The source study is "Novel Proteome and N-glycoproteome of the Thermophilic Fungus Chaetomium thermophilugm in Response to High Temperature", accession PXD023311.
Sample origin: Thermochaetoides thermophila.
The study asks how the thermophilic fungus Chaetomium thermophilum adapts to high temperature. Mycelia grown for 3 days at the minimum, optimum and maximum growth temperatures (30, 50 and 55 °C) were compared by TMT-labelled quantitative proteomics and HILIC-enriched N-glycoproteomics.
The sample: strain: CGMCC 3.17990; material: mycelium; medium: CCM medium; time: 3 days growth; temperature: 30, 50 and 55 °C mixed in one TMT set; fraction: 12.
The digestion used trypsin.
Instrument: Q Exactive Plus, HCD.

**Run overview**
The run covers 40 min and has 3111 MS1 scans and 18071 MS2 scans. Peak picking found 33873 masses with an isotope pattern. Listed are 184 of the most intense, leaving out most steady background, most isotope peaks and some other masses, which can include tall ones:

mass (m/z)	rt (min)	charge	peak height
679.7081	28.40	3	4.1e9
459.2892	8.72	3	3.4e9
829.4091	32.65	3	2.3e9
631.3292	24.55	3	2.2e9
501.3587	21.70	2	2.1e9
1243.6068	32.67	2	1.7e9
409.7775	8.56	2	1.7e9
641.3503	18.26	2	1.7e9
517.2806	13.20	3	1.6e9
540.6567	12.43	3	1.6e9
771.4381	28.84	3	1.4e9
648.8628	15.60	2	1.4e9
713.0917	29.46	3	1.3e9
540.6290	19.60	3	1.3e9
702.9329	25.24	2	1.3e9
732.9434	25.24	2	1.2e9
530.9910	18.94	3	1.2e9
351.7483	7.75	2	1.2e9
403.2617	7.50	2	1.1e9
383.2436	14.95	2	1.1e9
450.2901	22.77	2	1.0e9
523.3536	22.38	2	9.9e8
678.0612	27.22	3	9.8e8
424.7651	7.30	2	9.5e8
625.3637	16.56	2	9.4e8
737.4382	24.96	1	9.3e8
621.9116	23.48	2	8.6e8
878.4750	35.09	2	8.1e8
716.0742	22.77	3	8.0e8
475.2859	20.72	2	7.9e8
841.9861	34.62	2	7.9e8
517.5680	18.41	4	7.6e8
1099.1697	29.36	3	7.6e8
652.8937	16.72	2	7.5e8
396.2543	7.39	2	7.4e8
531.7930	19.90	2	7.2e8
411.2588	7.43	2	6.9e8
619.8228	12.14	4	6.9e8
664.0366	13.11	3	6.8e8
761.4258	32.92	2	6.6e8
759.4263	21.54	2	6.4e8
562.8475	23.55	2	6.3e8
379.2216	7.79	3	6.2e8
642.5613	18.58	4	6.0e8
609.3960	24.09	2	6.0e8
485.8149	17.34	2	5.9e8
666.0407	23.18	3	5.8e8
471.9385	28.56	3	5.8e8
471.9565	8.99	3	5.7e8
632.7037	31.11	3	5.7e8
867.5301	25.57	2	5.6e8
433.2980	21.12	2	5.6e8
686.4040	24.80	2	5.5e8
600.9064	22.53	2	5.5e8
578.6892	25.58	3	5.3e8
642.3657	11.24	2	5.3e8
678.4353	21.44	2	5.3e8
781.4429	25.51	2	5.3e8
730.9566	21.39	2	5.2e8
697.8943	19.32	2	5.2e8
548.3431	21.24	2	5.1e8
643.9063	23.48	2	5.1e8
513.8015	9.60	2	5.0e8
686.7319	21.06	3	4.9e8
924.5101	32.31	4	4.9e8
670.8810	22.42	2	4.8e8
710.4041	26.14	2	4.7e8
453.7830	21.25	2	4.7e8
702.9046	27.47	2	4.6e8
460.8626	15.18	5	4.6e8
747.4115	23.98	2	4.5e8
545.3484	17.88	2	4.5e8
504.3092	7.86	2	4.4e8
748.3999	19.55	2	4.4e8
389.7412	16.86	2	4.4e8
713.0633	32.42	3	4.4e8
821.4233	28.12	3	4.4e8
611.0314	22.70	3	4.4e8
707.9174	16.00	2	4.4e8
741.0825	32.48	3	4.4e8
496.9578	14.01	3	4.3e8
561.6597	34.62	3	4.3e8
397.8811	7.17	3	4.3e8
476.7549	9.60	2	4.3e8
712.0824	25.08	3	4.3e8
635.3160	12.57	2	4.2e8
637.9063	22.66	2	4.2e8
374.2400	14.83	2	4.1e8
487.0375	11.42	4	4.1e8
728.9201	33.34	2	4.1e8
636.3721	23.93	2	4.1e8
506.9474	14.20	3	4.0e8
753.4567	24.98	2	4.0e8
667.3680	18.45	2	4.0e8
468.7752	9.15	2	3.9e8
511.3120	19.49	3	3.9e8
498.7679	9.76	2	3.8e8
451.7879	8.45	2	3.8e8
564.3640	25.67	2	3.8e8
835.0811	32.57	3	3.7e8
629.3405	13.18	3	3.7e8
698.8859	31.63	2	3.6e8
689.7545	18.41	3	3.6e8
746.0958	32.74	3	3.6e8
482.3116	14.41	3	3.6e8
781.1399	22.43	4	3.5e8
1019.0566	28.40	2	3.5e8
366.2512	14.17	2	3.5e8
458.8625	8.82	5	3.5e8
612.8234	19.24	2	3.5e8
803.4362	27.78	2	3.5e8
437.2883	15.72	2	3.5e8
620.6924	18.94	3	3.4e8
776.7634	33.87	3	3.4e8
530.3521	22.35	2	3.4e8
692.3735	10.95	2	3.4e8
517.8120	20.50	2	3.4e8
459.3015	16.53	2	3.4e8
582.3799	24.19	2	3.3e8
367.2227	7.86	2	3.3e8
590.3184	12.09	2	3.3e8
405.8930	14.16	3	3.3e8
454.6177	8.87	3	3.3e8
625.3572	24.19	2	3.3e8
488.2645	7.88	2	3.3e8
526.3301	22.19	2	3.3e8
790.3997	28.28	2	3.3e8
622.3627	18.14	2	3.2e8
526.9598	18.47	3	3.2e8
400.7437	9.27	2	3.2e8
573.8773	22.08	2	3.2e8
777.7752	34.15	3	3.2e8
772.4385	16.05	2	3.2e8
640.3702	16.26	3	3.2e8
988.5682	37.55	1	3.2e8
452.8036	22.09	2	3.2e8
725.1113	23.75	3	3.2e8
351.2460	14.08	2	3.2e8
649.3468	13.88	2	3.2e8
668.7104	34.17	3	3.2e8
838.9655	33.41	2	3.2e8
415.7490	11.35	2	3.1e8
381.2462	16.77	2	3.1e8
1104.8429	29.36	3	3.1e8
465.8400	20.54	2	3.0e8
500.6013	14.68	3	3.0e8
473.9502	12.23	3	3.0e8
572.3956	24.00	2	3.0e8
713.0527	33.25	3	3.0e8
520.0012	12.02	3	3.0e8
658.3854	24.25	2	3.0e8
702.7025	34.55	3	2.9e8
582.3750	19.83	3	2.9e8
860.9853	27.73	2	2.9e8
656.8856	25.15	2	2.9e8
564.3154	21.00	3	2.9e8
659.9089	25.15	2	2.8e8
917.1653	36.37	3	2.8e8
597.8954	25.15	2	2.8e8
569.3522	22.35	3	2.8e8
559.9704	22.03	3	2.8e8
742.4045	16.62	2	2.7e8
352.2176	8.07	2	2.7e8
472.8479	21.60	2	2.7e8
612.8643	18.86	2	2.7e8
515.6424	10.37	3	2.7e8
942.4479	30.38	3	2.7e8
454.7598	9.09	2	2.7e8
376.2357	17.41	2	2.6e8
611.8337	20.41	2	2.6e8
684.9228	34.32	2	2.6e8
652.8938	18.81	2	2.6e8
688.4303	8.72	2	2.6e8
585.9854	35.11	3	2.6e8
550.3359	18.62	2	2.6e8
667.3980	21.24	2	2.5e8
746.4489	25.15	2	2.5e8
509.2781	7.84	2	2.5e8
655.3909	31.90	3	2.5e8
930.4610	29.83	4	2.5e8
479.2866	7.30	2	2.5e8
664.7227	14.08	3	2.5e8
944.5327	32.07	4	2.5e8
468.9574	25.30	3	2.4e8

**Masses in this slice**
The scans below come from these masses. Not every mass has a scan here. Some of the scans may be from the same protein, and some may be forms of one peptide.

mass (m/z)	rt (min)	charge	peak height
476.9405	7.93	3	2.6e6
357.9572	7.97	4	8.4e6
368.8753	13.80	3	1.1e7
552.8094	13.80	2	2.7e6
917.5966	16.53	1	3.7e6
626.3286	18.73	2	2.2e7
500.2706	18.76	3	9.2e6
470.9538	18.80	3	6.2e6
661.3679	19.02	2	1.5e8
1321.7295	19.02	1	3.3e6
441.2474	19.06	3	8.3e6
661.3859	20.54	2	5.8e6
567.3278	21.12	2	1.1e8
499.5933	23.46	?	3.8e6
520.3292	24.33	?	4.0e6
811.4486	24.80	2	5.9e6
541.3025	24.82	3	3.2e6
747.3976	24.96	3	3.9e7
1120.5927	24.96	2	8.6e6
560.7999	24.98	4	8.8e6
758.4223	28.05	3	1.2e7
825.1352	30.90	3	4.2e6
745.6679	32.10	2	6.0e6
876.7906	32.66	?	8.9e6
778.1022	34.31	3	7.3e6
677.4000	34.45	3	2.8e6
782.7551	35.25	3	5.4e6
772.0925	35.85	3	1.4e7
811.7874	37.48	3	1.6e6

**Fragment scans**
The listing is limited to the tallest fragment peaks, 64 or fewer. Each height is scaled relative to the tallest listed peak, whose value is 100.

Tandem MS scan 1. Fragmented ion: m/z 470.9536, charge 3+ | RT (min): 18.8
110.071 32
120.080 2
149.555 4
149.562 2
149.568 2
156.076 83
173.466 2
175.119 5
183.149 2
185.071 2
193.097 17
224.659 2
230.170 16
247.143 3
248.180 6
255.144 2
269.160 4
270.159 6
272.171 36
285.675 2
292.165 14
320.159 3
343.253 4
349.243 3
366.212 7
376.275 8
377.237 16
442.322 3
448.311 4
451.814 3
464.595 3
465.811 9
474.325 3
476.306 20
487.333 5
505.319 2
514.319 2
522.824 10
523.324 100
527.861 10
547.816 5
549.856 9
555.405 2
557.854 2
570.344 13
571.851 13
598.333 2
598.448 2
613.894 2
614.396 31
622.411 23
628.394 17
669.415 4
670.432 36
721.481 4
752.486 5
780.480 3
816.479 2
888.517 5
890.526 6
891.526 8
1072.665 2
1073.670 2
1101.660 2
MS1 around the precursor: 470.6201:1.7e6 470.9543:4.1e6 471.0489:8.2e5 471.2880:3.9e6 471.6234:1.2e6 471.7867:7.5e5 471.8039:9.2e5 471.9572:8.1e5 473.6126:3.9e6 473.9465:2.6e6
Best hit: (+229.16)-FVPK(+229.16)DPIH
Match confidence: 99%
Source protein: Glutamate--cysteine ligase (CTHT_0052390, G0SDN3, Chaetomium thermophilum)
Assigned peaks: 110.071 = Imm-H, 120.080 = Imm-F, 156.076 = y1, 230.170 = intact tag, 269.160 = y2, 349.243 = a1, 366.212 = y3, 377.237 = b1, 448.311 = a2, 465.811 = b4^2, 476.306 = b2, 514.319 = b5-18^2, 523.324 = b5^2, 570.344 = internal-PK(+229.16)D, 571.851 = b6^2, 628.394 = b7^2, 669.415 = internal-VPK(+229.16)D, 780.480 = internal-PK(+229.16)DPI

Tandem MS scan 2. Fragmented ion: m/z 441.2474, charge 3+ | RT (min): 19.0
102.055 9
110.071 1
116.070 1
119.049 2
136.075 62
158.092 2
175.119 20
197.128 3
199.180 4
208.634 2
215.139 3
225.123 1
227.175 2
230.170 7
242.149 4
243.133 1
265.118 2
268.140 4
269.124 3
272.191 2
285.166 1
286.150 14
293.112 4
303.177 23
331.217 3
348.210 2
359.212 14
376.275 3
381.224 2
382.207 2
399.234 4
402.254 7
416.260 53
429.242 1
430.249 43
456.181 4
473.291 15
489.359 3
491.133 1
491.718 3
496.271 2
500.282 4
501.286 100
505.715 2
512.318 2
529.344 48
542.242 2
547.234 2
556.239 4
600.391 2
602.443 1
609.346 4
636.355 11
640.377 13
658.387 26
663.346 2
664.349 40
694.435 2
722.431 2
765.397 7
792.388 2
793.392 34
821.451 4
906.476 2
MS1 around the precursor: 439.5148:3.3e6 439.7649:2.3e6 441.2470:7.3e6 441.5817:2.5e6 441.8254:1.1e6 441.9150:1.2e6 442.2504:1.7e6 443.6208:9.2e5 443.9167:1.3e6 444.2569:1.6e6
Best hit: (+229.16)-EAAYEIIQR
Match confidence: 99%
Source protein: L-lactate dehydrogenase (CTHT_0055530, G0SC13, Chaetomium thermophilum)
Assigned peaks: 102.055 = Imm-E, 136.075 = Imm-Y, 158.092 = y1-17, 175.119 = y1, 199.180 = internal-II-28, 208.634 = y3^2, 215.139 = internal-EI-28, 225.123 = internal-EI-18, 227.175 = internal-II, 230.170 = intact tag, 242.149 = internal-IQ, 243.133 = internal-EI, 265.118 = internal-YE-28, 285.166 = y2-18, 286.150 = y2-17, 293.112 = internal-YE, 303.177 = y2, 331.217 = a1, 359.212 = b1, 399.234 = y3-17, 402.254 = a2, 416.260 = y3, 430.249 = b2, 473.291 = a3, 501.286 = b3, 512.318 = y4-17, 529.344 = y4, 636.355 = a4, 640.377 = y5-18, 658.387 = y5, 664.349 = b4, 765.397 = a5, 793.392 = b5, 821.451 = y6, 906.476 = b6

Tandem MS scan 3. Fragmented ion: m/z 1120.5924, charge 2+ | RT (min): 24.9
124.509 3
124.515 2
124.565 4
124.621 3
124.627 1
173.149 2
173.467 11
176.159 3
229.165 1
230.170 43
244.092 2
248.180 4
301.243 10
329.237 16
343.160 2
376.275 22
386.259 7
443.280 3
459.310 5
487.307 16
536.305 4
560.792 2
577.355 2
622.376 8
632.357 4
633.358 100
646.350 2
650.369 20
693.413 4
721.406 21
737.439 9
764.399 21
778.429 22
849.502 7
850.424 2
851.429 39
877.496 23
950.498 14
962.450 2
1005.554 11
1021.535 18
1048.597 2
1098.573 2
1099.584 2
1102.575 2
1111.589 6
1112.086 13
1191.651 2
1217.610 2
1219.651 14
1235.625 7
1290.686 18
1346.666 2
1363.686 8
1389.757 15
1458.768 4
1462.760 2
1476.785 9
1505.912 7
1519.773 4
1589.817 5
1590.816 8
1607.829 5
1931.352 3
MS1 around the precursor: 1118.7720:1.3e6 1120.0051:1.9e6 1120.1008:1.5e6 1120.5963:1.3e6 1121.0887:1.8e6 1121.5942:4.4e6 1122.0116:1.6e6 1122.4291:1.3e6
Best hit: (+229.16)-VGTYAGVQDVAVSMPC(+57.02)K(+229.16)
Match confidence: 99%
Source protein: L-lactate dehydrogenase (CTHT_0055530, G0SC13, Chaetomium thermophilum)
Assigned peaks: 230.170 = intact tag, 244.092 = internal-QD, 301.243 = a1, 329.237 = b1, 343.160 = internal-VQD, 376.275 = y1, 386.259 = b2, 459.310 = a3, 487.307 = b3, 536.305 = y2, 622.376 = a4, 632.357 = b4-18, 633.358 = y3, 650.369 = b4, 693.413 = a5, 721.406 = b5, 764.399 = y4, 778.429 = b6, 849.502 = a7, 851.429 = y5, 877.496 = b7, 950.498 = y6, 1005.554 = b8, 1021.535 = y7, 1102.575 = b9-18, 1111.589 = p-18^2, 1112.086 = p-17^2, 1191.651 = a10, 1217.610 = y9-18, 1219.651 = b10, 1235.625 = y9, 1290.686 = b11, 1346.666 = y10-17, 1363.686 = y10, 1389.757 = b12, 1458.768 = b13-18, 1462.760 = y11, 1476.785 = b13, 1519.773 = y12, 1589.817 = b14-18, 1590.816 = y13, 1607.829 = b14

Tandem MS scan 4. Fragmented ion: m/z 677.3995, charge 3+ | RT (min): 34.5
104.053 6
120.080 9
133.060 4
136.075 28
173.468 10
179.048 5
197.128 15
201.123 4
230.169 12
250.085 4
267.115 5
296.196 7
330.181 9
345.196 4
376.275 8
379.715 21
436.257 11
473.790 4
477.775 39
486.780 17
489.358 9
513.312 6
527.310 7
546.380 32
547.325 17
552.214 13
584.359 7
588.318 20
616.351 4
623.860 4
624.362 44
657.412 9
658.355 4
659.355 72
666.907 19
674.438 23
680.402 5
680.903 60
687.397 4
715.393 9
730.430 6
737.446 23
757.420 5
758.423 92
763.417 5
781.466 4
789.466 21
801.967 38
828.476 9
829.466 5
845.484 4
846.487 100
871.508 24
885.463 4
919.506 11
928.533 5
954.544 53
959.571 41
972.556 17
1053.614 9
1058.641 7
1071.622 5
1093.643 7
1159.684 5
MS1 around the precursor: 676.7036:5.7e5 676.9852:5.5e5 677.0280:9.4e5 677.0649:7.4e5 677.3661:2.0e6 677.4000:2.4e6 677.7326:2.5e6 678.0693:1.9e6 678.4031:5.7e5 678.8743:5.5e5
Best hit: (+229.16)-SGVDAVLTVLGN(+0.98)QGK(+229.16)L
Match confidence: 98%
Source protein: Peroxiredoxin AHP1 (AHP1, G0S1P8, Chaetomium thermophilum)
Assigned peaks: 201.123 = internal-TV, 230.169 = intact tag, 489.358 = y2, 546.380 = y3, 588.318 = b4, 657.412 = y4-17, 659.355 = b5, 674.438 = y4, 730.430 = a6, 758.423 = b6, 789.466 = y5, 829.466 = y6-17, 846.487 = y6, 871.508 = b7, 954.544 = b8-18, 959.571 = y7, 972.556 = b8, 1053.614 = b9-18, 1058.641 = y8, 1071.622 = b9, 1159.684 = y9

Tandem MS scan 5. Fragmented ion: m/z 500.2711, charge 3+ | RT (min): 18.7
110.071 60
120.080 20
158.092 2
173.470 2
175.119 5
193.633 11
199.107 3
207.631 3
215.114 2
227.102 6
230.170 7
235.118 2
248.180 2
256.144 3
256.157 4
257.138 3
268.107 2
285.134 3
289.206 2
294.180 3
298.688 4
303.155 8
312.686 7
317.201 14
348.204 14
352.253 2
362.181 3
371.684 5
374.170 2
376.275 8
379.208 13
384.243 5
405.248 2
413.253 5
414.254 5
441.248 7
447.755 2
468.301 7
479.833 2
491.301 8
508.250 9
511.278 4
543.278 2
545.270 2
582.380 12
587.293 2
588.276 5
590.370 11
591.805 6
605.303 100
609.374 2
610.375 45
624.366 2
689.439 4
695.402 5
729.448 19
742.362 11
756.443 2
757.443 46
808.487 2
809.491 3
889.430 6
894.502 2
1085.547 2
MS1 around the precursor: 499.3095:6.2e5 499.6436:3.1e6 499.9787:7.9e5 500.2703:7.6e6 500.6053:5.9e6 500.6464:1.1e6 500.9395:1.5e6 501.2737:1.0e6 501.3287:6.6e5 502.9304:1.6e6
Best hit: (+229.16)-SPPVFHPEFGR
Match confidence: 99%
Source protein: Glutamate--cysteine ligase (CTHT_0052390, G0SDN3, Chaetomium thermophilum)
Assigned peaks: 110.071 = Imm-H, 120.080 = Imm-F, 158.092 = y1-17, 175.119 = y1, 199.107 = internal-PE-28, 215.114 = y2-17, 227.102 = internal-PE, 230.170 = intact tag, 235.118 = internal-HP, 257.138 = internal-FH-28, 285.134 = internal-FH, 289.206 = a1, 294.180 = internal-PPV, 303.155 = y5^2, 317.201 = b1, 362.181 = y3-17, 371.684 = y6^2, 374.170 = internal-PEF, 379.208 = y3, 414.254 = b2, 441.248 = internal-PPVF, 447.755 = b6^2, 508.250 = y4, 543.278 = y9^2, 582.380 = a4, 587.293 = y5-18, 588.276 = y5-17, 591.805 = y10^2, 605.303 = y5, 610.375 = b4, 729.448 = a5, 742.362 = y6, 757.443 = b5, 889.430 = y7, 894.502 = b6, 1085.547 = y9

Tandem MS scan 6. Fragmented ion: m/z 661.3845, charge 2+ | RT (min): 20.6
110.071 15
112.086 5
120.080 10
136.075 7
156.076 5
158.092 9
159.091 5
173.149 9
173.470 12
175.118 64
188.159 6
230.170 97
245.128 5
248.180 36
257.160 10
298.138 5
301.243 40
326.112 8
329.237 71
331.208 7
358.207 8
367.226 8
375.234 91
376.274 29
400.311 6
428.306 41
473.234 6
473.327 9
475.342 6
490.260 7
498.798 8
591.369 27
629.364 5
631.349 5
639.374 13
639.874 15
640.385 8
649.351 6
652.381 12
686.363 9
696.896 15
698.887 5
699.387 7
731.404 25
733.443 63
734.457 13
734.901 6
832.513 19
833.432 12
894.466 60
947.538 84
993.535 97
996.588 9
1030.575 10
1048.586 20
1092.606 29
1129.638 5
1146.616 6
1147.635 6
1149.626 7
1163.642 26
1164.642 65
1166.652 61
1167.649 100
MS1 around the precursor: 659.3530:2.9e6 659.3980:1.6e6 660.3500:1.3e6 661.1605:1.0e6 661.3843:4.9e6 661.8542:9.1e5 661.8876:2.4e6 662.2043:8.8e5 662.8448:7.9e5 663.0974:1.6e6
Best hit: (+229.16)-VVYAAVDTVR
Match confidence: 99%
Source protein: Peroxiredoxin AHP1 (AHP1, G0S1P8, Chaetomium thermophilum)
Assigned peaks: 112.086 = Imm-R-17, 136.075 = Imm-Y, 158.092 = y1-17, 175.118 = y1, 230.170 = intact tag, 257.160 = y2-17, 301.243 = a1, 329.237 = b1, 358.207 = y3-17, 375.234 = y3, 400.311 = a2, 428.306 = b2, 473.234 = y4-17, 490.260 = y4, 591.369 = b3, 652.381 = p-18^2, 731.404 = y7, 733.443 = b5, 832.513 = b6, 894.466 = y8, 947.538 = b7, 993.535 = y9, 1030.575 = b8-18, 1048.586 = b8, 1129.638 = b9-18

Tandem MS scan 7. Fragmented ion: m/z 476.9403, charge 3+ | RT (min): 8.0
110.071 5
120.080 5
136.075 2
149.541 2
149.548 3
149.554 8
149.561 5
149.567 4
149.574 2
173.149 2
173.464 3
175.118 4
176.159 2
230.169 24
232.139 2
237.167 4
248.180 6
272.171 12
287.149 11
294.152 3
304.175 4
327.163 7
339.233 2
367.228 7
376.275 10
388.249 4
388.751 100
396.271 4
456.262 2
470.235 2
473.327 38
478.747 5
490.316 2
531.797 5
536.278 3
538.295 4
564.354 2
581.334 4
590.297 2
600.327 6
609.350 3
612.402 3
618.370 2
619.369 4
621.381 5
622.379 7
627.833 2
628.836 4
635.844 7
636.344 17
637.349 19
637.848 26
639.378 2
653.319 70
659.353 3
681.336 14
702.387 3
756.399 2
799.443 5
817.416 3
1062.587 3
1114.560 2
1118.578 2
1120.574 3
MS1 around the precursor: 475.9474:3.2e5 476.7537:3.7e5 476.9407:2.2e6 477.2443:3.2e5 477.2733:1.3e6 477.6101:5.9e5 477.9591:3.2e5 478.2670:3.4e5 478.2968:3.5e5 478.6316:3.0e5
Best hit: (+229.16)-HGNDFRPK(+229.16)
Match confidence: 98%
Source protein: Galactokinase (CTHT_0031320, G0S4K4, Chaetomium thermophilum)
Assigned peaks: 110.071 = Imm-H, 120.080 = Imm-F, 230.169 = intact tag, 237.167 = y2^2, 304.175 = internal-FR, 327.163 = b4^2, 339.233 = a1, 367.228 = b1, 376.275 = y1, 388.751 = y4^2, 470.235 = b6-17^2, 473.327 = y2, 478.747 = b6^2, 531.797 = y7^2, 538.295 = b3, 612.402 = y3-17, 653.319 = b4, 1062.587 = y7

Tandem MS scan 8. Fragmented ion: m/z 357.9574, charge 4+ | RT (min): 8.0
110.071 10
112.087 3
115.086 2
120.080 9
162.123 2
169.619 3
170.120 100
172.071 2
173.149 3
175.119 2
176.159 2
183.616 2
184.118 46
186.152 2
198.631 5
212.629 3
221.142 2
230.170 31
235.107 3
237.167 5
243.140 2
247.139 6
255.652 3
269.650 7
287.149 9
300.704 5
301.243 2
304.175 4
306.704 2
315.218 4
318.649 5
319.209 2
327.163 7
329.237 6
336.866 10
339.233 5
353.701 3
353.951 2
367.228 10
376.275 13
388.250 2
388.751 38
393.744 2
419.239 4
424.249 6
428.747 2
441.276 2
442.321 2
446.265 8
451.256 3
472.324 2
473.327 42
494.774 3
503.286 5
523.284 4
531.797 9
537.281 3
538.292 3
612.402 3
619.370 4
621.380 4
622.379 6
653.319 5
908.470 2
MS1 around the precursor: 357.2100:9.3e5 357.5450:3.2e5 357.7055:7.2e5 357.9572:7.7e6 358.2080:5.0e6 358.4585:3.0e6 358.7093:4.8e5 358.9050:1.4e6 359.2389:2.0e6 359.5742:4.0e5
Same neutral mass as scan 7, at another charge and at about the same time. The peaks in common include that scan's b3, b4, b4^2, y1, y2, y2^2, y4^2 and y7^2.
Best hit: (+229.16)-HGNDFRPK(+229.16)
Match confidence: 99%
Source protein: Galactokinase (CTHT_0031320, G0S4K4, Chaetomium thermophilum)
Assigned peaks: 110.071 = Imm-H, 112.087 = Imm-R-17, 120.080 = Imm-F, 172.071 = internal-GN, 184.118 = b1^2, 212.629 = b2^2, 230.170 = intact tag, 237.167 = y2^2, 269.650 = b3^2, 304.175 = internal-FR, 306.704 = y3-17^2, 315.218 = y3^2, 318.649 = b4-17^2, 327.163 = b4^2, 339.233 = a1, 353.701 = p-17^4, 353.951 = p-17^4 M+1, 367.228 = b1, 376.275 = y1, 388.751 = y4^2, 424.249 = b2, 446.265 = y5^2, 473.327 = y2, 494.774 = y6-17^2, 503.286 = y6^2, 523.284 = y7-17^2, 531.797 = y7^2, 538.292 = b3, 612.402 = y3-17, 653.319 = b4

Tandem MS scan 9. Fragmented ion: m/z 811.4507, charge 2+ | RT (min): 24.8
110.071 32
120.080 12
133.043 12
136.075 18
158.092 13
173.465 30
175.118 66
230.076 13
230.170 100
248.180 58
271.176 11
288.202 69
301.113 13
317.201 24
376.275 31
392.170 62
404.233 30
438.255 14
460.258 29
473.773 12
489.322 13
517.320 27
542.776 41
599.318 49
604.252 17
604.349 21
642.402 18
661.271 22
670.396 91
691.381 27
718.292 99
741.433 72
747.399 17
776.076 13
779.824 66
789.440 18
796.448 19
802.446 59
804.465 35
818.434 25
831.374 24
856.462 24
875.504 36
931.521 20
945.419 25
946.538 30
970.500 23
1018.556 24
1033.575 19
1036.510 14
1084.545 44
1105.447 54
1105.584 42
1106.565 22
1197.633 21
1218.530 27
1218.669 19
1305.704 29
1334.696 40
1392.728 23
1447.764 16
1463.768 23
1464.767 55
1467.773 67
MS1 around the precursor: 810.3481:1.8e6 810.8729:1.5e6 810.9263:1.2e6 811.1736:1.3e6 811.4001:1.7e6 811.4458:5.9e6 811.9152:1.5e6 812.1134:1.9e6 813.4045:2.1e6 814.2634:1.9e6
Best hit: (+229.16)-SSLSSLAASTAELR
Match confidence: 99%
Source protein: Conserved oligomeric Golgi complex subunit 8 (CTHT_0003010, G0RZH8, Chaetomium thermophilum)
Assigned peaks: 158.092 = y1-17, 175.118 = y1, 230.170 = intact tag, 271.176 = y2-17, 288.202 = y2, 317.201 = b1, 404.233 = b2, 489.322 = a3, 517.320 = b3, 604.349 = b4, 691.381 = b5, 747.399 = y7, 802.446 = p-18^2, 804.465 = b6, 818.434 = y8, 875.504 = b7, 931.521 = y9, 946.538 = b8, 1018.556 = y10, 1033.575 = b9, 1105.584 = y11, 1218.669 = y12, 1305.704 = y13, 1334.696 = b12

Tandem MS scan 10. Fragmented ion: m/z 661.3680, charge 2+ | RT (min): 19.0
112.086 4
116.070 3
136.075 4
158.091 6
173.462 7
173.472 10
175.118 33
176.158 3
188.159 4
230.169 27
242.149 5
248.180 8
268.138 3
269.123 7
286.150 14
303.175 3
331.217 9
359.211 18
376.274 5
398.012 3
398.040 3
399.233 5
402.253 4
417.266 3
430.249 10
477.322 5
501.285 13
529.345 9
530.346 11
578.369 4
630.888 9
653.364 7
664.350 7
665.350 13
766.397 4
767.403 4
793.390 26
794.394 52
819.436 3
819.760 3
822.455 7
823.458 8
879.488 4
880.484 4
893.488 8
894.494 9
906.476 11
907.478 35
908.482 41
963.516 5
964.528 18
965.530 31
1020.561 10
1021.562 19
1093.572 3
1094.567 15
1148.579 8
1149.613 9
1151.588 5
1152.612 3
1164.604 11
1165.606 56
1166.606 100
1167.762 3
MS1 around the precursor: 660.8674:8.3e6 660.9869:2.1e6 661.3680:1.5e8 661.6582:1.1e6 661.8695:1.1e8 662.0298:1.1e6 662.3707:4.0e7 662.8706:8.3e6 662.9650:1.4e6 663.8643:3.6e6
Same neutral mass as scan 2, in a different charge state and at about the same time. Shared peaks include scan 2's b2, b3, b4, b5, b6, y1, y2 and y4.
Best hit: (+229.16)-EAAYEIIQR
Match confidence: 99%
Source protein: L-lactate dehydrogenase (CTHT_0055530, G0SC13, Chaetomium thermophilum)
Assigned peaks: 112.086 = Imm-R-17, 136.075 = Imm-Y, 158.091 = y1-17, 175.118 = y1, 230.169 = intact tag, 286.150 = y2-17, 303.175 = y2, 331.217 = a1, 359.211 = b1, 399.233 = y3-17, 402.253 = a2, 430.249 = b2, 501.285 = b3, 529.345 = y4, 664.350 = b4, 793.390 = b5, 906.476 = b6, 963.516 = y8

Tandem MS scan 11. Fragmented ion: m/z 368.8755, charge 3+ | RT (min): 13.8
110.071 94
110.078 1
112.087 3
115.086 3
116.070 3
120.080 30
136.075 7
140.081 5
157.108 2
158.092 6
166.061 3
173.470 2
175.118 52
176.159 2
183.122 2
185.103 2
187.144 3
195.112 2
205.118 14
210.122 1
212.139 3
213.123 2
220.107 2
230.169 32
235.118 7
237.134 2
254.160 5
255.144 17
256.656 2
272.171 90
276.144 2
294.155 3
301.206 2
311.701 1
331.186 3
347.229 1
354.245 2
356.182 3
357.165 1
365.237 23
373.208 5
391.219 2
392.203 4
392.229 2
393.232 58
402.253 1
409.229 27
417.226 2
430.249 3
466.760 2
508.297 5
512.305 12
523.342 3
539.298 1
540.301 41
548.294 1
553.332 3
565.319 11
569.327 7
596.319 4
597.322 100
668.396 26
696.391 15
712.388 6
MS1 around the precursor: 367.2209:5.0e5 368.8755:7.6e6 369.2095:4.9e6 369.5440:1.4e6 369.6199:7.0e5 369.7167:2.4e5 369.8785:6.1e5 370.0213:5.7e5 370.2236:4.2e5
Best hit: (+229.16)-YFGVHPR
Match confidence: 99%
Source protein: L-lactate dehydrogenase (CTHT_0055530, G0SC13, Chaetomium thermophilum)
Assigned peaks: 110.071 = Imm-H, 112.087 = Imm-R-17, 120.080 = Imm-F, 136.075 = Imm-Y, 157.108 = y1-18, 158.092 = y1-17, 175.118 = y1, 205.118 = y3^2, 230.169 = intact tag, 235.118 = internal-HP, 237.134 = internal-VH, 254.160 = y2-18, 255.144 = y2-17, 272.171 = y2, 294.155 = internal-GVH, 365.237 = a1, 391.219 = y3-18, 392.203 = y3-17, 393.232 = b1, 409.229 = y3, 417.226 = b5^2, 508.297 = y4, 512.305 = a2, 540.301 = b2, 548.294 = y5-17, 565.319 = y5, 569.327 = a3, 597.322 = b3, 668.396 = a4, 696.391 = b4, 712.388 = y6

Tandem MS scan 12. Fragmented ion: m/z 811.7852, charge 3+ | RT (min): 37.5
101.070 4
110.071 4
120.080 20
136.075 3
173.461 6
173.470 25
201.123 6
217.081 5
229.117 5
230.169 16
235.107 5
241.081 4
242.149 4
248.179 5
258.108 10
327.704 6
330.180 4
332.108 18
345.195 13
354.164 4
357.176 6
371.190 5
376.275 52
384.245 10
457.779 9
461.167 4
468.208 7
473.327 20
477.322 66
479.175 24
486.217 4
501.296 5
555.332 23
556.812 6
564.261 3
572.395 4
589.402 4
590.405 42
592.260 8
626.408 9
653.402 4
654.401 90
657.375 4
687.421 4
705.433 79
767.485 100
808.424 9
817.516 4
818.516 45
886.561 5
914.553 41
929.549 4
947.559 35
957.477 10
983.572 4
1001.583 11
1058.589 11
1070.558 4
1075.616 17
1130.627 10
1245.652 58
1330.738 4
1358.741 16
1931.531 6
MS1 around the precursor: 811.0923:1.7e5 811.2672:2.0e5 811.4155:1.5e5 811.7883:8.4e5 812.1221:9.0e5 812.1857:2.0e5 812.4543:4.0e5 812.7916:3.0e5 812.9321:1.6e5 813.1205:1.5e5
Best hit: (+229.16)-DPIVIFSEDLQELDLTK(+229.16)
Match confidence: 99%
Source protein: Glutamate--cysteine ligase (CTHT_0052390, G0SDN3, Chaetomium thermophilum)
Assigned peaks: 101.070 = Imm-Q, 120.080 = Imm-F, 201.123 = internal-DL-28, 217.081 = internal-SE, 229.117 = internal-DL, 230.169 = intact tag, 235.107 = internal-FS, 242.149 = internal-LQ, 258.108 = internal-QE, 332.108 = internal-SED, 345.195 = b1, 357.176 = internal-DLQ, 371.190 = internal-LQE, 376.275 = y1, 477.322 = y2, 479.175 = internal-FSED, 486.217 = internal-EDLQ, 555.332 = b3, 572.395 = y3-18, 590.405 = y3, 626.408 = a4, 654.401 = b4, 687.421 = y4-18, 705.433 = y4, 767.485 = b5, 818.516 = y5, 886.561 = a6, 914.553 = b6, 929.549 = y6-18, 947.559 = y6, 983.572 = b7-18, 1001.583 = b7, 1058.589 = y7-17, 1075.616 = y7, 1130.627 = b8, 1245.652 = b9, 1330.738 = a10, 1358.741 = b10

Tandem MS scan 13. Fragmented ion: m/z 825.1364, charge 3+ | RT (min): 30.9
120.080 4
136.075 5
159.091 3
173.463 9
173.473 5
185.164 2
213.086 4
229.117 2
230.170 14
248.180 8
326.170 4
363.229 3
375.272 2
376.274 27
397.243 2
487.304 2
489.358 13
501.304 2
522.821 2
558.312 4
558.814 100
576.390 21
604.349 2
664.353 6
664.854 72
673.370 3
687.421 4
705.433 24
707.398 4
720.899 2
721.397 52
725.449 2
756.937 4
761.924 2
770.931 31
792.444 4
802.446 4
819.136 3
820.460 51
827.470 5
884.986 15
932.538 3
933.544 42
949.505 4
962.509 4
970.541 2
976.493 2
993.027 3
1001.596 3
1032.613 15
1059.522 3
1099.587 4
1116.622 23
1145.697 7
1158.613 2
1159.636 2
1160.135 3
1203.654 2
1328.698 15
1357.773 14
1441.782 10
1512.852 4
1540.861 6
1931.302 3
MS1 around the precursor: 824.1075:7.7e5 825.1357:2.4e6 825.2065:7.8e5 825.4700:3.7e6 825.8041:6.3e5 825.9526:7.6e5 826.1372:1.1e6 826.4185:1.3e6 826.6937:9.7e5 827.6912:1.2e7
Best hit: (+229.16)-LRPEYLDPDLVIDESIK(+229.16)
Match confidence: 99%
Source protein: Glutamate--cysteine ligase (CTHT_0052390, G0SDN3, Chaetomium thermophilum)
Assigned peaks: 136.075 = Imm-Y, 213.086 = internal-DP, 229.117 = internal-LD, 230.170 = intact tag, 326.170 = internal-LDP, 363.229 = b4^2, 376.274 = y1, 489.358 = y2, 501.304 = b6^2, 558.814 = b7^2, 576.390 = y3, 664.854 = b9^2, 687.421 = y4-18, 705.433 = y4, 721.397 = b10^2, 725.449 = b4, 761.924 = b11-18^2, 770.931 = b11^2, 802.446 = y5-18, 819.136 = p-18^3, 820.460 = y5, 827.470 = b12^2, 884.986 = b13^2, 933.544 = y6, 949.505 = b14^2, 993.027 = b15^2, 1001.596 = b6, 1032.613 = y7, 1099.587 = b7-17, 1116.622 = b7, 1145.697 = y8, 1328.698 = b9, 1357.773 = y10, 1441.782 = b10, 1512.852 = a11, 1540.861 = b11

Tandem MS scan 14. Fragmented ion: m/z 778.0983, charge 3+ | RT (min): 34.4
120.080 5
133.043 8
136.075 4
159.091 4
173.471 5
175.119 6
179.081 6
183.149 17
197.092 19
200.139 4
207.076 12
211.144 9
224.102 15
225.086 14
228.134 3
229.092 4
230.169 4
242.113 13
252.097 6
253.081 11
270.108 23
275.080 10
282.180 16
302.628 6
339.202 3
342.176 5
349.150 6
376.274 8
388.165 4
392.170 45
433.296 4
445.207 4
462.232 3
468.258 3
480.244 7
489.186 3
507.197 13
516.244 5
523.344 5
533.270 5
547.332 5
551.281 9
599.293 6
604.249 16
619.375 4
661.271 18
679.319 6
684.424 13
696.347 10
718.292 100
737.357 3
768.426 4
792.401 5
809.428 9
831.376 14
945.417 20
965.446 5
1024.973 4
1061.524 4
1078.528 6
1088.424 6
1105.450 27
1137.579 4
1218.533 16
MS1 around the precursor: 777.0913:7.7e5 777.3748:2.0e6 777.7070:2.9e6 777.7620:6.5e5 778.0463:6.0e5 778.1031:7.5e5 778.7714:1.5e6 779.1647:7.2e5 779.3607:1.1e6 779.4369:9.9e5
Best hit: (+229.16)-GQDEALK(+229.16)AVADAVRM(+15.99)QR
Match confidence: 30%
Other candidates: (+229.16)-VLFIASNDAFVM(+15.99)SAWGK(+229.16) as its M+2 isotope, probability 10%; something else, probability 60%
More than one peptide fits the precursor and some of the fragments.
Assigned peaks (first sequence): 175.119 = y1, 230.169 = intact tag

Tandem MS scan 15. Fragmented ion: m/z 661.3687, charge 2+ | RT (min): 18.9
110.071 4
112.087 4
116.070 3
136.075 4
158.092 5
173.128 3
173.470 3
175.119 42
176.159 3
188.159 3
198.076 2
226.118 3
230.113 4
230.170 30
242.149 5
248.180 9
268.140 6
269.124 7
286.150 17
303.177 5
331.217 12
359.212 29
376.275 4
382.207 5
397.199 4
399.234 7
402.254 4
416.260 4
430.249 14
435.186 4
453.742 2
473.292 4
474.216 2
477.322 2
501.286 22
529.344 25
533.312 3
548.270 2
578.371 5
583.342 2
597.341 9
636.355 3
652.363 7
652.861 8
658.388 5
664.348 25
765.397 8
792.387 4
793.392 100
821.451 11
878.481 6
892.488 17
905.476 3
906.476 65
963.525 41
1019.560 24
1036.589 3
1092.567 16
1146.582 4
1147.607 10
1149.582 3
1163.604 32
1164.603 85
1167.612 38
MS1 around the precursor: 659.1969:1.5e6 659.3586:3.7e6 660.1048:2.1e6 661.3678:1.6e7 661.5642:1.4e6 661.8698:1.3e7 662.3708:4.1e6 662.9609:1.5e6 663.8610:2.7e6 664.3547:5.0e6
Same precursor as scan 10 and at about the same time. Recurring here: scan 10's b3, b4, b5, b6, y1, y2, y4 and y8.
Best hit: (+229.16)-EAAYEIIQR
Match confidence: 99%
Source protein: L-lactate dehydrogenase (CTHT_0055530, G0SC13, Chaetomium thermophilum)
Assigned peaks: 112.087 = Imm-R-17, 136.075 = Imm-Y, 158.092 = y1-17, 175.119 = y1, 230.170 = intact tag, 242.149 = internal-IQ, 286.150 = y2-17, 303.177 = y2, 331.217 = a1, 359.212 = b1, 399.234 = y3-17, 402.254 = a2, 416.260 = y3, 430.249 = b2, 435.186 = internal-AAYE, 473.292 = a3, 501.286 = b3, 529.344 = y4, 636.355 = a4, 652.363 = p-18^2, 652.861 = p-17^2, 658.388 = y5, 664.348 = b4, 765.397 = a5, 793.392 = b5, 821.451 = y6, 878.481 = a6, 892.488 = y7, 906.476 = b6, 963.525 = y8, 1019.560 = b7, 1147.607 = b8

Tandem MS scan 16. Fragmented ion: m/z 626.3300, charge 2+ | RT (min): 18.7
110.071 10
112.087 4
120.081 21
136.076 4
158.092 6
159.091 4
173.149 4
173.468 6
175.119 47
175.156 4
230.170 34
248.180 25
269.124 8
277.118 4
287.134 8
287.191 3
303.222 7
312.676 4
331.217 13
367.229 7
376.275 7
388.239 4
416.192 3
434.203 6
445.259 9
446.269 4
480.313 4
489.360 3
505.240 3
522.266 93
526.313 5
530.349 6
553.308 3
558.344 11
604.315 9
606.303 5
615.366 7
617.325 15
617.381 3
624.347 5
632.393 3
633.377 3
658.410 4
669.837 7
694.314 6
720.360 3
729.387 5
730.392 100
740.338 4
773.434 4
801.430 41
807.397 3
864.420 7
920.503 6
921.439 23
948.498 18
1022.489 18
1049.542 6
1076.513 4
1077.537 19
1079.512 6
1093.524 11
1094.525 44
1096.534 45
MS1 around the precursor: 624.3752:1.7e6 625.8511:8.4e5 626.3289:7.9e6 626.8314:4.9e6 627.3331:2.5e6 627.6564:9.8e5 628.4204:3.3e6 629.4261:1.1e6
Best hit: (+229.16)-TGGLGDAFQ(+0.98)R
Match confidence: 99%
Source protein: ATPase inhibitor, mitochondrial (CTHT_0054400, G0SBQ4, Chaetomium thermophilum)
Assigned peaks: 112.087 = Imm-R-17, 120.081 = Imm-F, 158.092 = y1-17, 175.119 = y1, 230.170 = intact tag, 277.118 = internal-FQ(+0.98), 287.134 = y2-17, 303.222 = a1, 331.217 = b1, 388.239 = b2, 434.203 = y3-17, 445.259 = b3, 505.240 = y4-17, 522.266 = y4, 530.349 = a4, 558.344 = b4, 615.366 = b5, 617.325 = p-18^2, 694.314 = y6, 730.392 = b6, 773.434 = a7, 801.430 = b7, 807.397 = y7, 864.420 = y8, 920.503 = a8, 921.439 = y9, 948.498 = b8, 1049.542 = a9, 1077.537 = b9

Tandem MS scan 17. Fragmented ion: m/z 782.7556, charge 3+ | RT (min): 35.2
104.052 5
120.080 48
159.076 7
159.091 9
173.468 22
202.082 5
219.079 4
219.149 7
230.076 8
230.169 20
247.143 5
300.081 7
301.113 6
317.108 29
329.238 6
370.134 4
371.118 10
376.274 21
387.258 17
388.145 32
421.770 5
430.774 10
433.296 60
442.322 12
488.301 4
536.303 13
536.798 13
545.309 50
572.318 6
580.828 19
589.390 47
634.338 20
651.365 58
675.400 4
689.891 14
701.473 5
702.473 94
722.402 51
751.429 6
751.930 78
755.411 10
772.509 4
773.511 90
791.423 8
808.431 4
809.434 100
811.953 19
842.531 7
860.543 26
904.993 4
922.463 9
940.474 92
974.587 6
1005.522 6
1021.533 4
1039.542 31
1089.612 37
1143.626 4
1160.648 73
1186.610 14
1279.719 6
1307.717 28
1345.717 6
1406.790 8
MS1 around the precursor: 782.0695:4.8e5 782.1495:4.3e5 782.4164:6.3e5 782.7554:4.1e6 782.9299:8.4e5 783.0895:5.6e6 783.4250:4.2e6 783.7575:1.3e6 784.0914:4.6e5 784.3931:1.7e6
Best hit: (+229.16)-VLFIASNDAFVMSAW(+31.99)GK(+229.16)
Match confidence: 90%
Source protein: Peroxiredoxin AHP1 (AHP1, G0S1P8, Chaetomium thermophilum)
Assigned peaks: 104.052 = Imm-M, 120.080 = Imm-F, 159.076 = internal-AS, 159.091 = Imm-W, 202.082 = internal-SN, 219.079 = internal-MS, 219.149 = internal-FV-28, 230.076 = internal-ND, 230.169 = intact tag, 247.143 = internal-FV, 301.113 = internal-NDA, 317.108 = internal-SND, 329.238 = b1, 376.274 = y1, 388.145 = internal-ASND, 433.296 = y2, 442.322 = b2, 589.390 = b3, 634.338 = y3-17, 651.365 = y3, 702.473 = b4, 722.402 = y4, 773.511 = b5, 791.423 = y5-18, 809.434 = y5, 842.531 = b6-18, 860.543 = b6, 922.463 = y6-18, 940.474 = y6, 974.587 = b7, 1021.533 = y7-18, 1039.542 = y7, 1089.612 = b8, 1143.626 = b9-17, 1160.648 = b9, 1186.610 = y8, 1279.719 = a10, 1307.717 = b10, 1406.790 = b11

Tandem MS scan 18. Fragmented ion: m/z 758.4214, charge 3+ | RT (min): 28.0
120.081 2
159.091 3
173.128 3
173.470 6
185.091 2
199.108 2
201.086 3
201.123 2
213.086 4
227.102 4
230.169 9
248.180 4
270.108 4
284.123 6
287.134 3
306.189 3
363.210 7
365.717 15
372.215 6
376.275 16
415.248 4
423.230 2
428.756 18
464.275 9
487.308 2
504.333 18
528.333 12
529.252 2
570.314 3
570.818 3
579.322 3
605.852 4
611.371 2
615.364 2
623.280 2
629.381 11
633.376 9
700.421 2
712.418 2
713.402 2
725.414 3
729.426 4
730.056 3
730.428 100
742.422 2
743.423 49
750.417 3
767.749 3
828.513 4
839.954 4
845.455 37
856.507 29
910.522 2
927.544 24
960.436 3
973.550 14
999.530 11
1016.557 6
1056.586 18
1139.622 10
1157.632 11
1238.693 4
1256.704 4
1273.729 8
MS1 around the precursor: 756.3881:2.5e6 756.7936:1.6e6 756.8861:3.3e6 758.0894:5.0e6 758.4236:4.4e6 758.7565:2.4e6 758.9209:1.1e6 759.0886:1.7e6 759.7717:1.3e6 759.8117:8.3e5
Best hit: unknown

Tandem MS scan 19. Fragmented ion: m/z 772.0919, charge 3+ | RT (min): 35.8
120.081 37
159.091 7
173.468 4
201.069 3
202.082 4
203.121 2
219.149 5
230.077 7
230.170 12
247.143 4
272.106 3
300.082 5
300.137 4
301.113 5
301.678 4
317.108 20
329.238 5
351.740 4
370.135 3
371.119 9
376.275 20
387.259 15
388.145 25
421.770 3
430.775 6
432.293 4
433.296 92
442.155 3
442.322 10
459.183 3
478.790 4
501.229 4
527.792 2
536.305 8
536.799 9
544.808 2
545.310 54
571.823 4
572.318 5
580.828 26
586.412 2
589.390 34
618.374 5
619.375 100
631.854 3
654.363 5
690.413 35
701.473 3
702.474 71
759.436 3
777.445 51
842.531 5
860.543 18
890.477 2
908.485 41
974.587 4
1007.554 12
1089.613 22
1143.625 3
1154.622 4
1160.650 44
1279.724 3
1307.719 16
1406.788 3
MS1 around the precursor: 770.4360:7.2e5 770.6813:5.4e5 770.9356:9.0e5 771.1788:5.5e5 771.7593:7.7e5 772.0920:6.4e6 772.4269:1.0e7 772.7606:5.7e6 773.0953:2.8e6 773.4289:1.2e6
Relative to scan 17, the neutral mass is about 31.99 Da lighter. Recurring here: that scan's b6, b7, b8, b9, b10, b11, y1 and y2. Moved by the same mass: that scan's y3 to 619.375, y4 to 690.413, y5 to 777.445, y6 to 908.485, y7 to 1007.554.
Best hit: (+229.16)-VLFIASNDAFVMSAWGK(+229.16)
Match confidence: 99%
Source protein: Peroxiredoxin AHP1 (AHP1, G0S1P8, Chaetomium thermophilum)
Assigned peaks: 120.081 = Imm-F, 159.091 = Imm-W, 202.082 = internal-SN, 219.149 = internal-FV-28, 230.077 = internal-ND, 230.170 = intact tag, 247.143 = internal-FV, 301.113 = internal-NDA, 301.678 = y3-17^2, 317.108 = internal-SND, 329.238 = b1, 376.275 = y1, 388.145 = internal-ASND, 433.296 = y2, 442.322 = b2, 589.390 = b3, 619.375 = y3, 690.413 = y4, 702.474 = b4, 759.436 = y5-18, 777.445 = y5, 842.531 = b6-18, 860.543 = b6, 890.477 = y6-18, 908.485 = y6, 974.587 = b7, 1007.554 = y7, 1089.613 = b8, 1143.625 = b9-17, 1154.622 = y8, 1160.650 = b9, 1279.724 = a10, 1307.719 = b10, 1406.788 = b11

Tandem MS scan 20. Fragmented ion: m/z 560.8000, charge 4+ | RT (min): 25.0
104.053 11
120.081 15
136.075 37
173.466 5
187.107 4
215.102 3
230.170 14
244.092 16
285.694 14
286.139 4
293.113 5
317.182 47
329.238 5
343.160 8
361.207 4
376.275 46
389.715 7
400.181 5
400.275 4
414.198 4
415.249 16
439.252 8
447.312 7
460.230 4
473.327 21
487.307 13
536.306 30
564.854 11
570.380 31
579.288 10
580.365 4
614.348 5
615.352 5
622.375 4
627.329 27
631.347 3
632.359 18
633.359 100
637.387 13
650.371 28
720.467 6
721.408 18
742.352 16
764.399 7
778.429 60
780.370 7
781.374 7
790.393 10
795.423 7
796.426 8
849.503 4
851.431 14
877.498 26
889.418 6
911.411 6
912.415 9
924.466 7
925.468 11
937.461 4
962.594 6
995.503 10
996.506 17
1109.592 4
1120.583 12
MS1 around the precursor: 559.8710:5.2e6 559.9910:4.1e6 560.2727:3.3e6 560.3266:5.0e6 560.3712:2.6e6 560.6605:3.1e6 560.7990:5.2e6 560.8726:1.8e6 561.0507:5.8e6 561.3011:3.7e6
Same neutral mass as scan 3, in a different charge state and at about the same time. Shared peaks include that scan's b5, b6, b7, y1, y2, y3, y4 and y5.
Best hit: (+229.16)-VGTYAGVQDVAVSMPC(+57.02)K(+229.16)
Match confidence: 99%
Source protein: L-lactate dehydrogenase (CTHT_0055530, G0SC13, Chaetomium thermophilum)
Assigned peaks: 104.053 = Imm-M, 136.075 = Imm-Y, 187.107 = internal-VS, 215.102 = internal-DV, 230.170 = intact tag, 244.092 = internal-QD, 286.139 = internal-DVA, 317.182 = y3^2, 329.238 = b1, 343.160 = internal-VQD, 376.275 = y1, 400.181 = internal-GVQD, 414.198 = internal-QDVA, 487.307 = b3, 536.306 = y2, 615.352 = y3-18, 622.375 = a4, 632.359 = b4-18, 633.359 = y3, 650.371 = b4, 721.408 = b5, 764.399 = y4, 778.429 = b6, 849.503 = a7, 851.431 = y5, 877.498 = b7, 1120.583 = b9
Apparently also in the isolation window: (+229.16)-GPFTYEALPPK(+229.16) (3+, m/z 559.99): 473.327 = y2, 570.380 = y3, 795.423 = b5, 924.466 = b6, 995.503 = b7

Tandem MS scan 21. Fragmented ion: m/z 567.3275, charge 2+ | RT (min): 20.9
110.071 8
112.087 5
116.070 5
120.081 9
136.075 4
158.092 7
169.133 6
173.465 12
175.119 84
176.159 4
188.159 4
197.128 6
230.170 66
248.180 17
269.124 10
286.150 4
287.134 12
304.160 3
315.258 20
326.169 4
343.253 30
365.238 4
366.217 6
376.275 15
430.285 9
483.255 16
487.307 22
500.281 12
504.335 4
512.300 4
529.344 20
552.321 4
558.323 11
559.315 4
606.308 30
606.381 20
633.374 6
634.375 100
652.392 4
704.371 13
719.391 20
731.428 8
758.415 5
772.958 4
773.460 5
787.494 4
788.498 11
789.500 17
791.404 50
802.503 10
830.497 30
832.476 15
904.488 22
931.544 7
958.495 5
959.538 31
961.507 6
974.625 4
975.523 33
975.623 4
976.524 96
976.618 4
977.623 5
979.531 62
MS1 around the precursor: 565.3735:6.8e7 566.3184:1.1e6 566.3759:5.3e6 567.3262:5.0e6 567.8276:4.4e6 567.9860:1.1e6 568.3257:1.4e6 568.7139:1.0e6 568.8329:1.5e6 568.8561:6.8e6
Best hit: (+229.16)-LSGFPVER
Match confidence: 99%
Source protein: L-lactate dehydrogenase (CTHT_0055530, G0SC13, Chaetomium thermophilum)
Assigned peaks: 112.087 = Imm-R-17, 120.081 = Imm-F, 158.092 = y1-17, 169.133 = internal-PV-28, 175.119 = y1, 197.128 = internal-PV, 230.170 = intact tag, 286.150 = y2-18, 287.134 = y2-17, 304.160 = y2, 315.258 = a1, 326.169 = internal-PVE, 343.253 = b1, 430.285 = b2, 483.255 = y4-17, 487.307 = b3, 500.281 = y4, 558.323 = p-18^2, 606.381 = a4, 634.375 = b4, 704.371 = y6, 731.428 = b5, 791.404 = y7, 802.503 = a6, 830.497 = b6, 931.544 = a7, 959.538 = b7

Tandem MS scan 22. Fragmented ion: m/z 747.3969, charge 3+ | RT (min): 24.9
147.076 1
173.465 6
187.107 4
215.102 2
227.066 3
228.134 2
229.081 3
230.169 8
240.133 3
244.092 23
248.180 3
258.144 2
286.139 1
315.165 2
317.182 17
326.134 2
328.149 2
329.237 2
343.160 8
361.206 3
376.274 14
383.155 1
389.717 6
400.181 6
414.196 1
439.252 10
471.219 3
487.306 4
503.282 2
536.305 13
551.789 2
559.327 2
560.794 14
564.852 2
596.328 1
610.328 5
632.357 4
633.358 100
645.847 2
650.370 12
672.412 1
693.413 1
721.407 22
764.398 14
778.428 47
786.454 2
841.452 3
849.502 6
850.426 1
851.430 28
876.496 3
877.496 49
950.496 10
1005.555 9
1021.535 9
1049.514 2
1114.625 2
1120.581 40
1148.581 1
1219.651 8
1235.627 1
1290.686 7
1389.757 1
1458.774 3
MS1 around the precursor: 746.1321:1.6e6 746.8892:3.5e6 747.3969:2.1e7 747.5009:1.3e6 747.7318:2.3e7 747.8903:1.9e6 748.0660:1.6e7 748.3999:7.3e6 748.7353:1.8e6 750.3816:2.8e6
Same neutral mass as scan 3, at another charge and at about the same time. Shared peaks include that scan's y1, y2, y3, y4, y5, y6, y7 and y9.
Best hit: (+229.16)-VGTYAGVQDVAVSMPC(+57.02)K(+229.16)
Match confidence: 99%
Source protein: L-lactate dehydrogenase (CTHT_0055530, G0SC13, Chaetomium thermophilum)
Assigned peaks: 187.107 = internal-VS, 215.102 = internal-DV, 228.134 = internal-VQ, 230.169 = intact tag, 240.133 = internal-AVS-18, 244.092 = internal-QD, 258.144 = internal-AVS, 286.139 = internal-DVA, 317.182 = y3^2, 329.237 = b1, 343.160 = internal-VQD, 376.274 = y1, 400.181 = internal-GVQD, 414.196 = internal-QDVA, 487.306 = b3, 536.305 = y2, 632.357 = b4-18, 633.358 = y3, 650.370 = b4, 693.413 = a5, 721.407 = b5, 764.398 = y4, 778.428 = b6, 849.502 = a7, 851.430 = y5, 877.496 = b7, 950.496 = y6, 1005.555 = b8, 1021.535 = y7, 1120.581 = b9, 1219.651 = b10, 1235.627 = y9, 1290.686 = b11, 1389.757 = b12, 1458.774 = b13-18

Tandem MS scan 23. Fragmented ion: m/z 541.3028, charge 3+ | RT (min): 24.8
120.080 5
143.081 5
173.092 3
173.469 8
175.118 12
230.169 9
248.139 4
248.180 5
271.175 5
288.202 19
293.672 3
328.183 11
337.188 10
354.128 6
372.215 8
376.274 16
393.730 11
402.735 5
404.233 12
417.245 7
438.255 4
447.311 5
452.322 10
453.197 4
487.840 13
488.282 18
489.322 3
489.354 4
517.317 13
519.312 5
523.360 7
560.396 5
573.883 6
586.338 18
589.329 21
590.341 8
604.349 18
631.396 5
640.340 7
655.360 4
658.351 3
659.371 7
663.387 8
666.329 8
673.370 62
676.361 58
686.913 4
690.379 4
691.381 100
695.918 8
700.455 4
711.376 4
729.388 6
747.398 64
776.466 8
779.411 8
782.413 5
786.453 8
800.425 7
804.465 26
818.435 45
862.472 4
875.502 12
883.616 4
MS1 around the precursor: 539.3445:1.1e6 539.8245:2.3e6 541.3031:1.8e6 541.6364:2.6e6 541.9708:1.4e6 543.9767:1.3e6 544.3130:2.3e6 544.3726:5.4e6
Same neutral mass as scan 9, at another charge and at about the same time. Recurring here: scan 9's b4, b5, b6, b7, y1, y2, y7 and y8.
Best hit: (+229.16)-SSLSSLAASTAELR
Match confidence: 99%
Source protein: Conserved oligomeric Golgi complex subunit 8 (CTHT_0003010, G0RZH8, Chaetomium thermophilum)
Assigned peaks: 143.081 = internal-AA, 173.092 = internal-TA, 175.118 = y1, 230.169 = intact tag, 271.175 = y2-17, 288.202 = y2, 404.233 = b2, 417.245 = y3, 488.282 = y4, 489.322 = a3, 517.317 = b3, 586.338 = b4-18, 589.329 = y5, 604.349 = b4, 658.351 = y6-18, 663.387 = a5, 673.370 = b5-18, 676.361 = y6, 691.381 = b5, 729.388 = y7-18, 747.398 = y7, 776.466 = a6, 786.453 = b6-18, 800.425 = y8-18, 804.465 = b6, 818.435 = y8, 875.502 = b7

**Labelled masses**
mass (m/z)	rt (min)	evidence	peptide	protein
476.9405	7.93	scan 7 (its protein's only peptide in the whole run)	(+229.16)-HGNDFRPK(+229.16)	Galactokinase (G0S4K4) (rests on one peptide)
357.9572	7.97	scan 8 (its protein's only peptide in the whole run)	(+229.16)-HGNDFRPK(+229.16)	Galactokinase (G0S4K4) (rests on one peptide)
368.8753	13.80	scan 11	(+229.16)-YFGVHPR	L-lactate dehydrogenase (G0SC13)
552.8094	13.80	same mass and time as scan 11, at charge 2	(+229.16)-YFGVHPR	L-lactate dehydrogenase (G0SC13)
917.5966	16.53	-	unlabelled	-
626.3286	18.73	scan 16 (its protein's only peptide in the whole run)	(+229.16)-TGGLGDAFQ(+0.98)R	ATPase inhibitor, mitochondrial (G0SBQ4) (rests on one peptide)
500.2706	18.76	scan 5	(+229.16)-SPPVFHPEFGR	Glutamate--cysteine ligase (G0SDN3)
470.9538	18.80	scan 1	(+229.16)-FVPK(+229.16)DPIH	Glutamate--cysteine ligase (G0SDN3)
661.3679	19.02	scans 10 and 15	(+229.16)-EAAYEIIQR	L-lactate dehydrogenase (G0SC13)
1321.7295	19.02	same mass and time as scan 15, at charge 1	(+229.16)-EAAYEIIQR	L-lactate dehydrogenase (G0SC13)
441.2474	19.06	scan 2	(+229.16)-EAAYEIIQR	L-lactate dehydrogenase (G0SC13)
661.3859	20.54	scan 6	(+229.16)-VVYAAVDTVR	AHP1
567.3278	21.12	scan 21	(+229.16)-LSGFPVER	L-lactate dehydrogenase (G0SC13)
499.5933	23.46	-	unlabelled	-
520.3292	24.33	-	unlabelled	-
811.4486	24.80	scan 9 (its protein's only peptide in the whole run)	(+229.16)-SSLSSLAASTAELR	Conserved oligomeric Golgi complex subunit 8 (G0RZH8) (rests on one peptide)
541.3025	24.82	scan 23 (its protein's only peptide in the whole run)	(+229.16)-SSLSSLAASTAELR	Conserved oligomeric Golgi complex subunit 8 (G0RZH8) (rests on one peptide)
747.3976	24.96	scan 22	(+229.16)-VGTYAGVQDVAVSMPC(+57.02)K(+229.16)	L-lactate dehydrogenase (G0SC13)
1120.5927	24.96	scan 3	(+229.16)-VGTYAGVQDVAVSMPC(+57.02)K(+229.16)	L-lactate dehydrogenase (G0SC13)
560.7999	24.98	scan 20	(+229.16)-VGTYAGVQDVAVSMPC(+57.02)K(+229.16)	L-lactate dehydrogenase (G0SC13)
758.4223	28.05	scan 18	unlabelled	-
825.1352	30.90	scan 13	(+229.16)-LRPEYLDPDLVIDESIK(+229.16)	Glutamate--cysteine ligase (G0SDN3)
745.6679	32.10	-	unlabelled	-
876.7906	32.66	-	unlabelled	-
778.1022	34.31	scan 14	(+229.16)-GQDEALK(+229.16)AVADAVRM(+15.99)QR (only a guess)	-
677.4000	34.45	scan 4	(+229.16)-SGVDAVLTVLGN(+0.98)QGK(+229.16)L	AHP1
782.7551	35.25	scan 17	(+229.16)-VLFIASNDAFVMSAW(+31.99)GK(+229.16)	AHP1
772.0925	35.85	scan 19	(+229.16)-VLFIASNDAFVMSAWGK(+229.16)	AHP1
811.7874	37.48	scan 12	(+229.16)-DPIVIFSEDLQELDLTK(+229.16)	Glutamate--cysteine ligase (G0SDN3)

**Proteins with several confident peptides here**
- Scans 1, 5, 12 and 13: 4 peptides of Glutamate--cysteine ligase (CTHT_0052390, G0SDN3, Chaetomium thermophilum). These scans cover residues 127-137, 387-403, 426-442 and 716-723 of its 723 residues.
- Scans 2, 3, 10, 11, 15, 20, 21 and 22: 4 peptides of L-lactate dehydrogenase (CTHT_0055530, G0SC13, Chaetomium thermophilum). These scans cover residues 138-145, 165-171, 224-232 and 264-280 of its 316 residues.
- Scans 4, 6, 17 and 19: 3 peptides of Peroxiredoxin AHP1 (AHP1, G0S1P8, Chaetomium thermophilum). These scans cover residues 83-99, 142-151 and 157-172 of its 172 residues.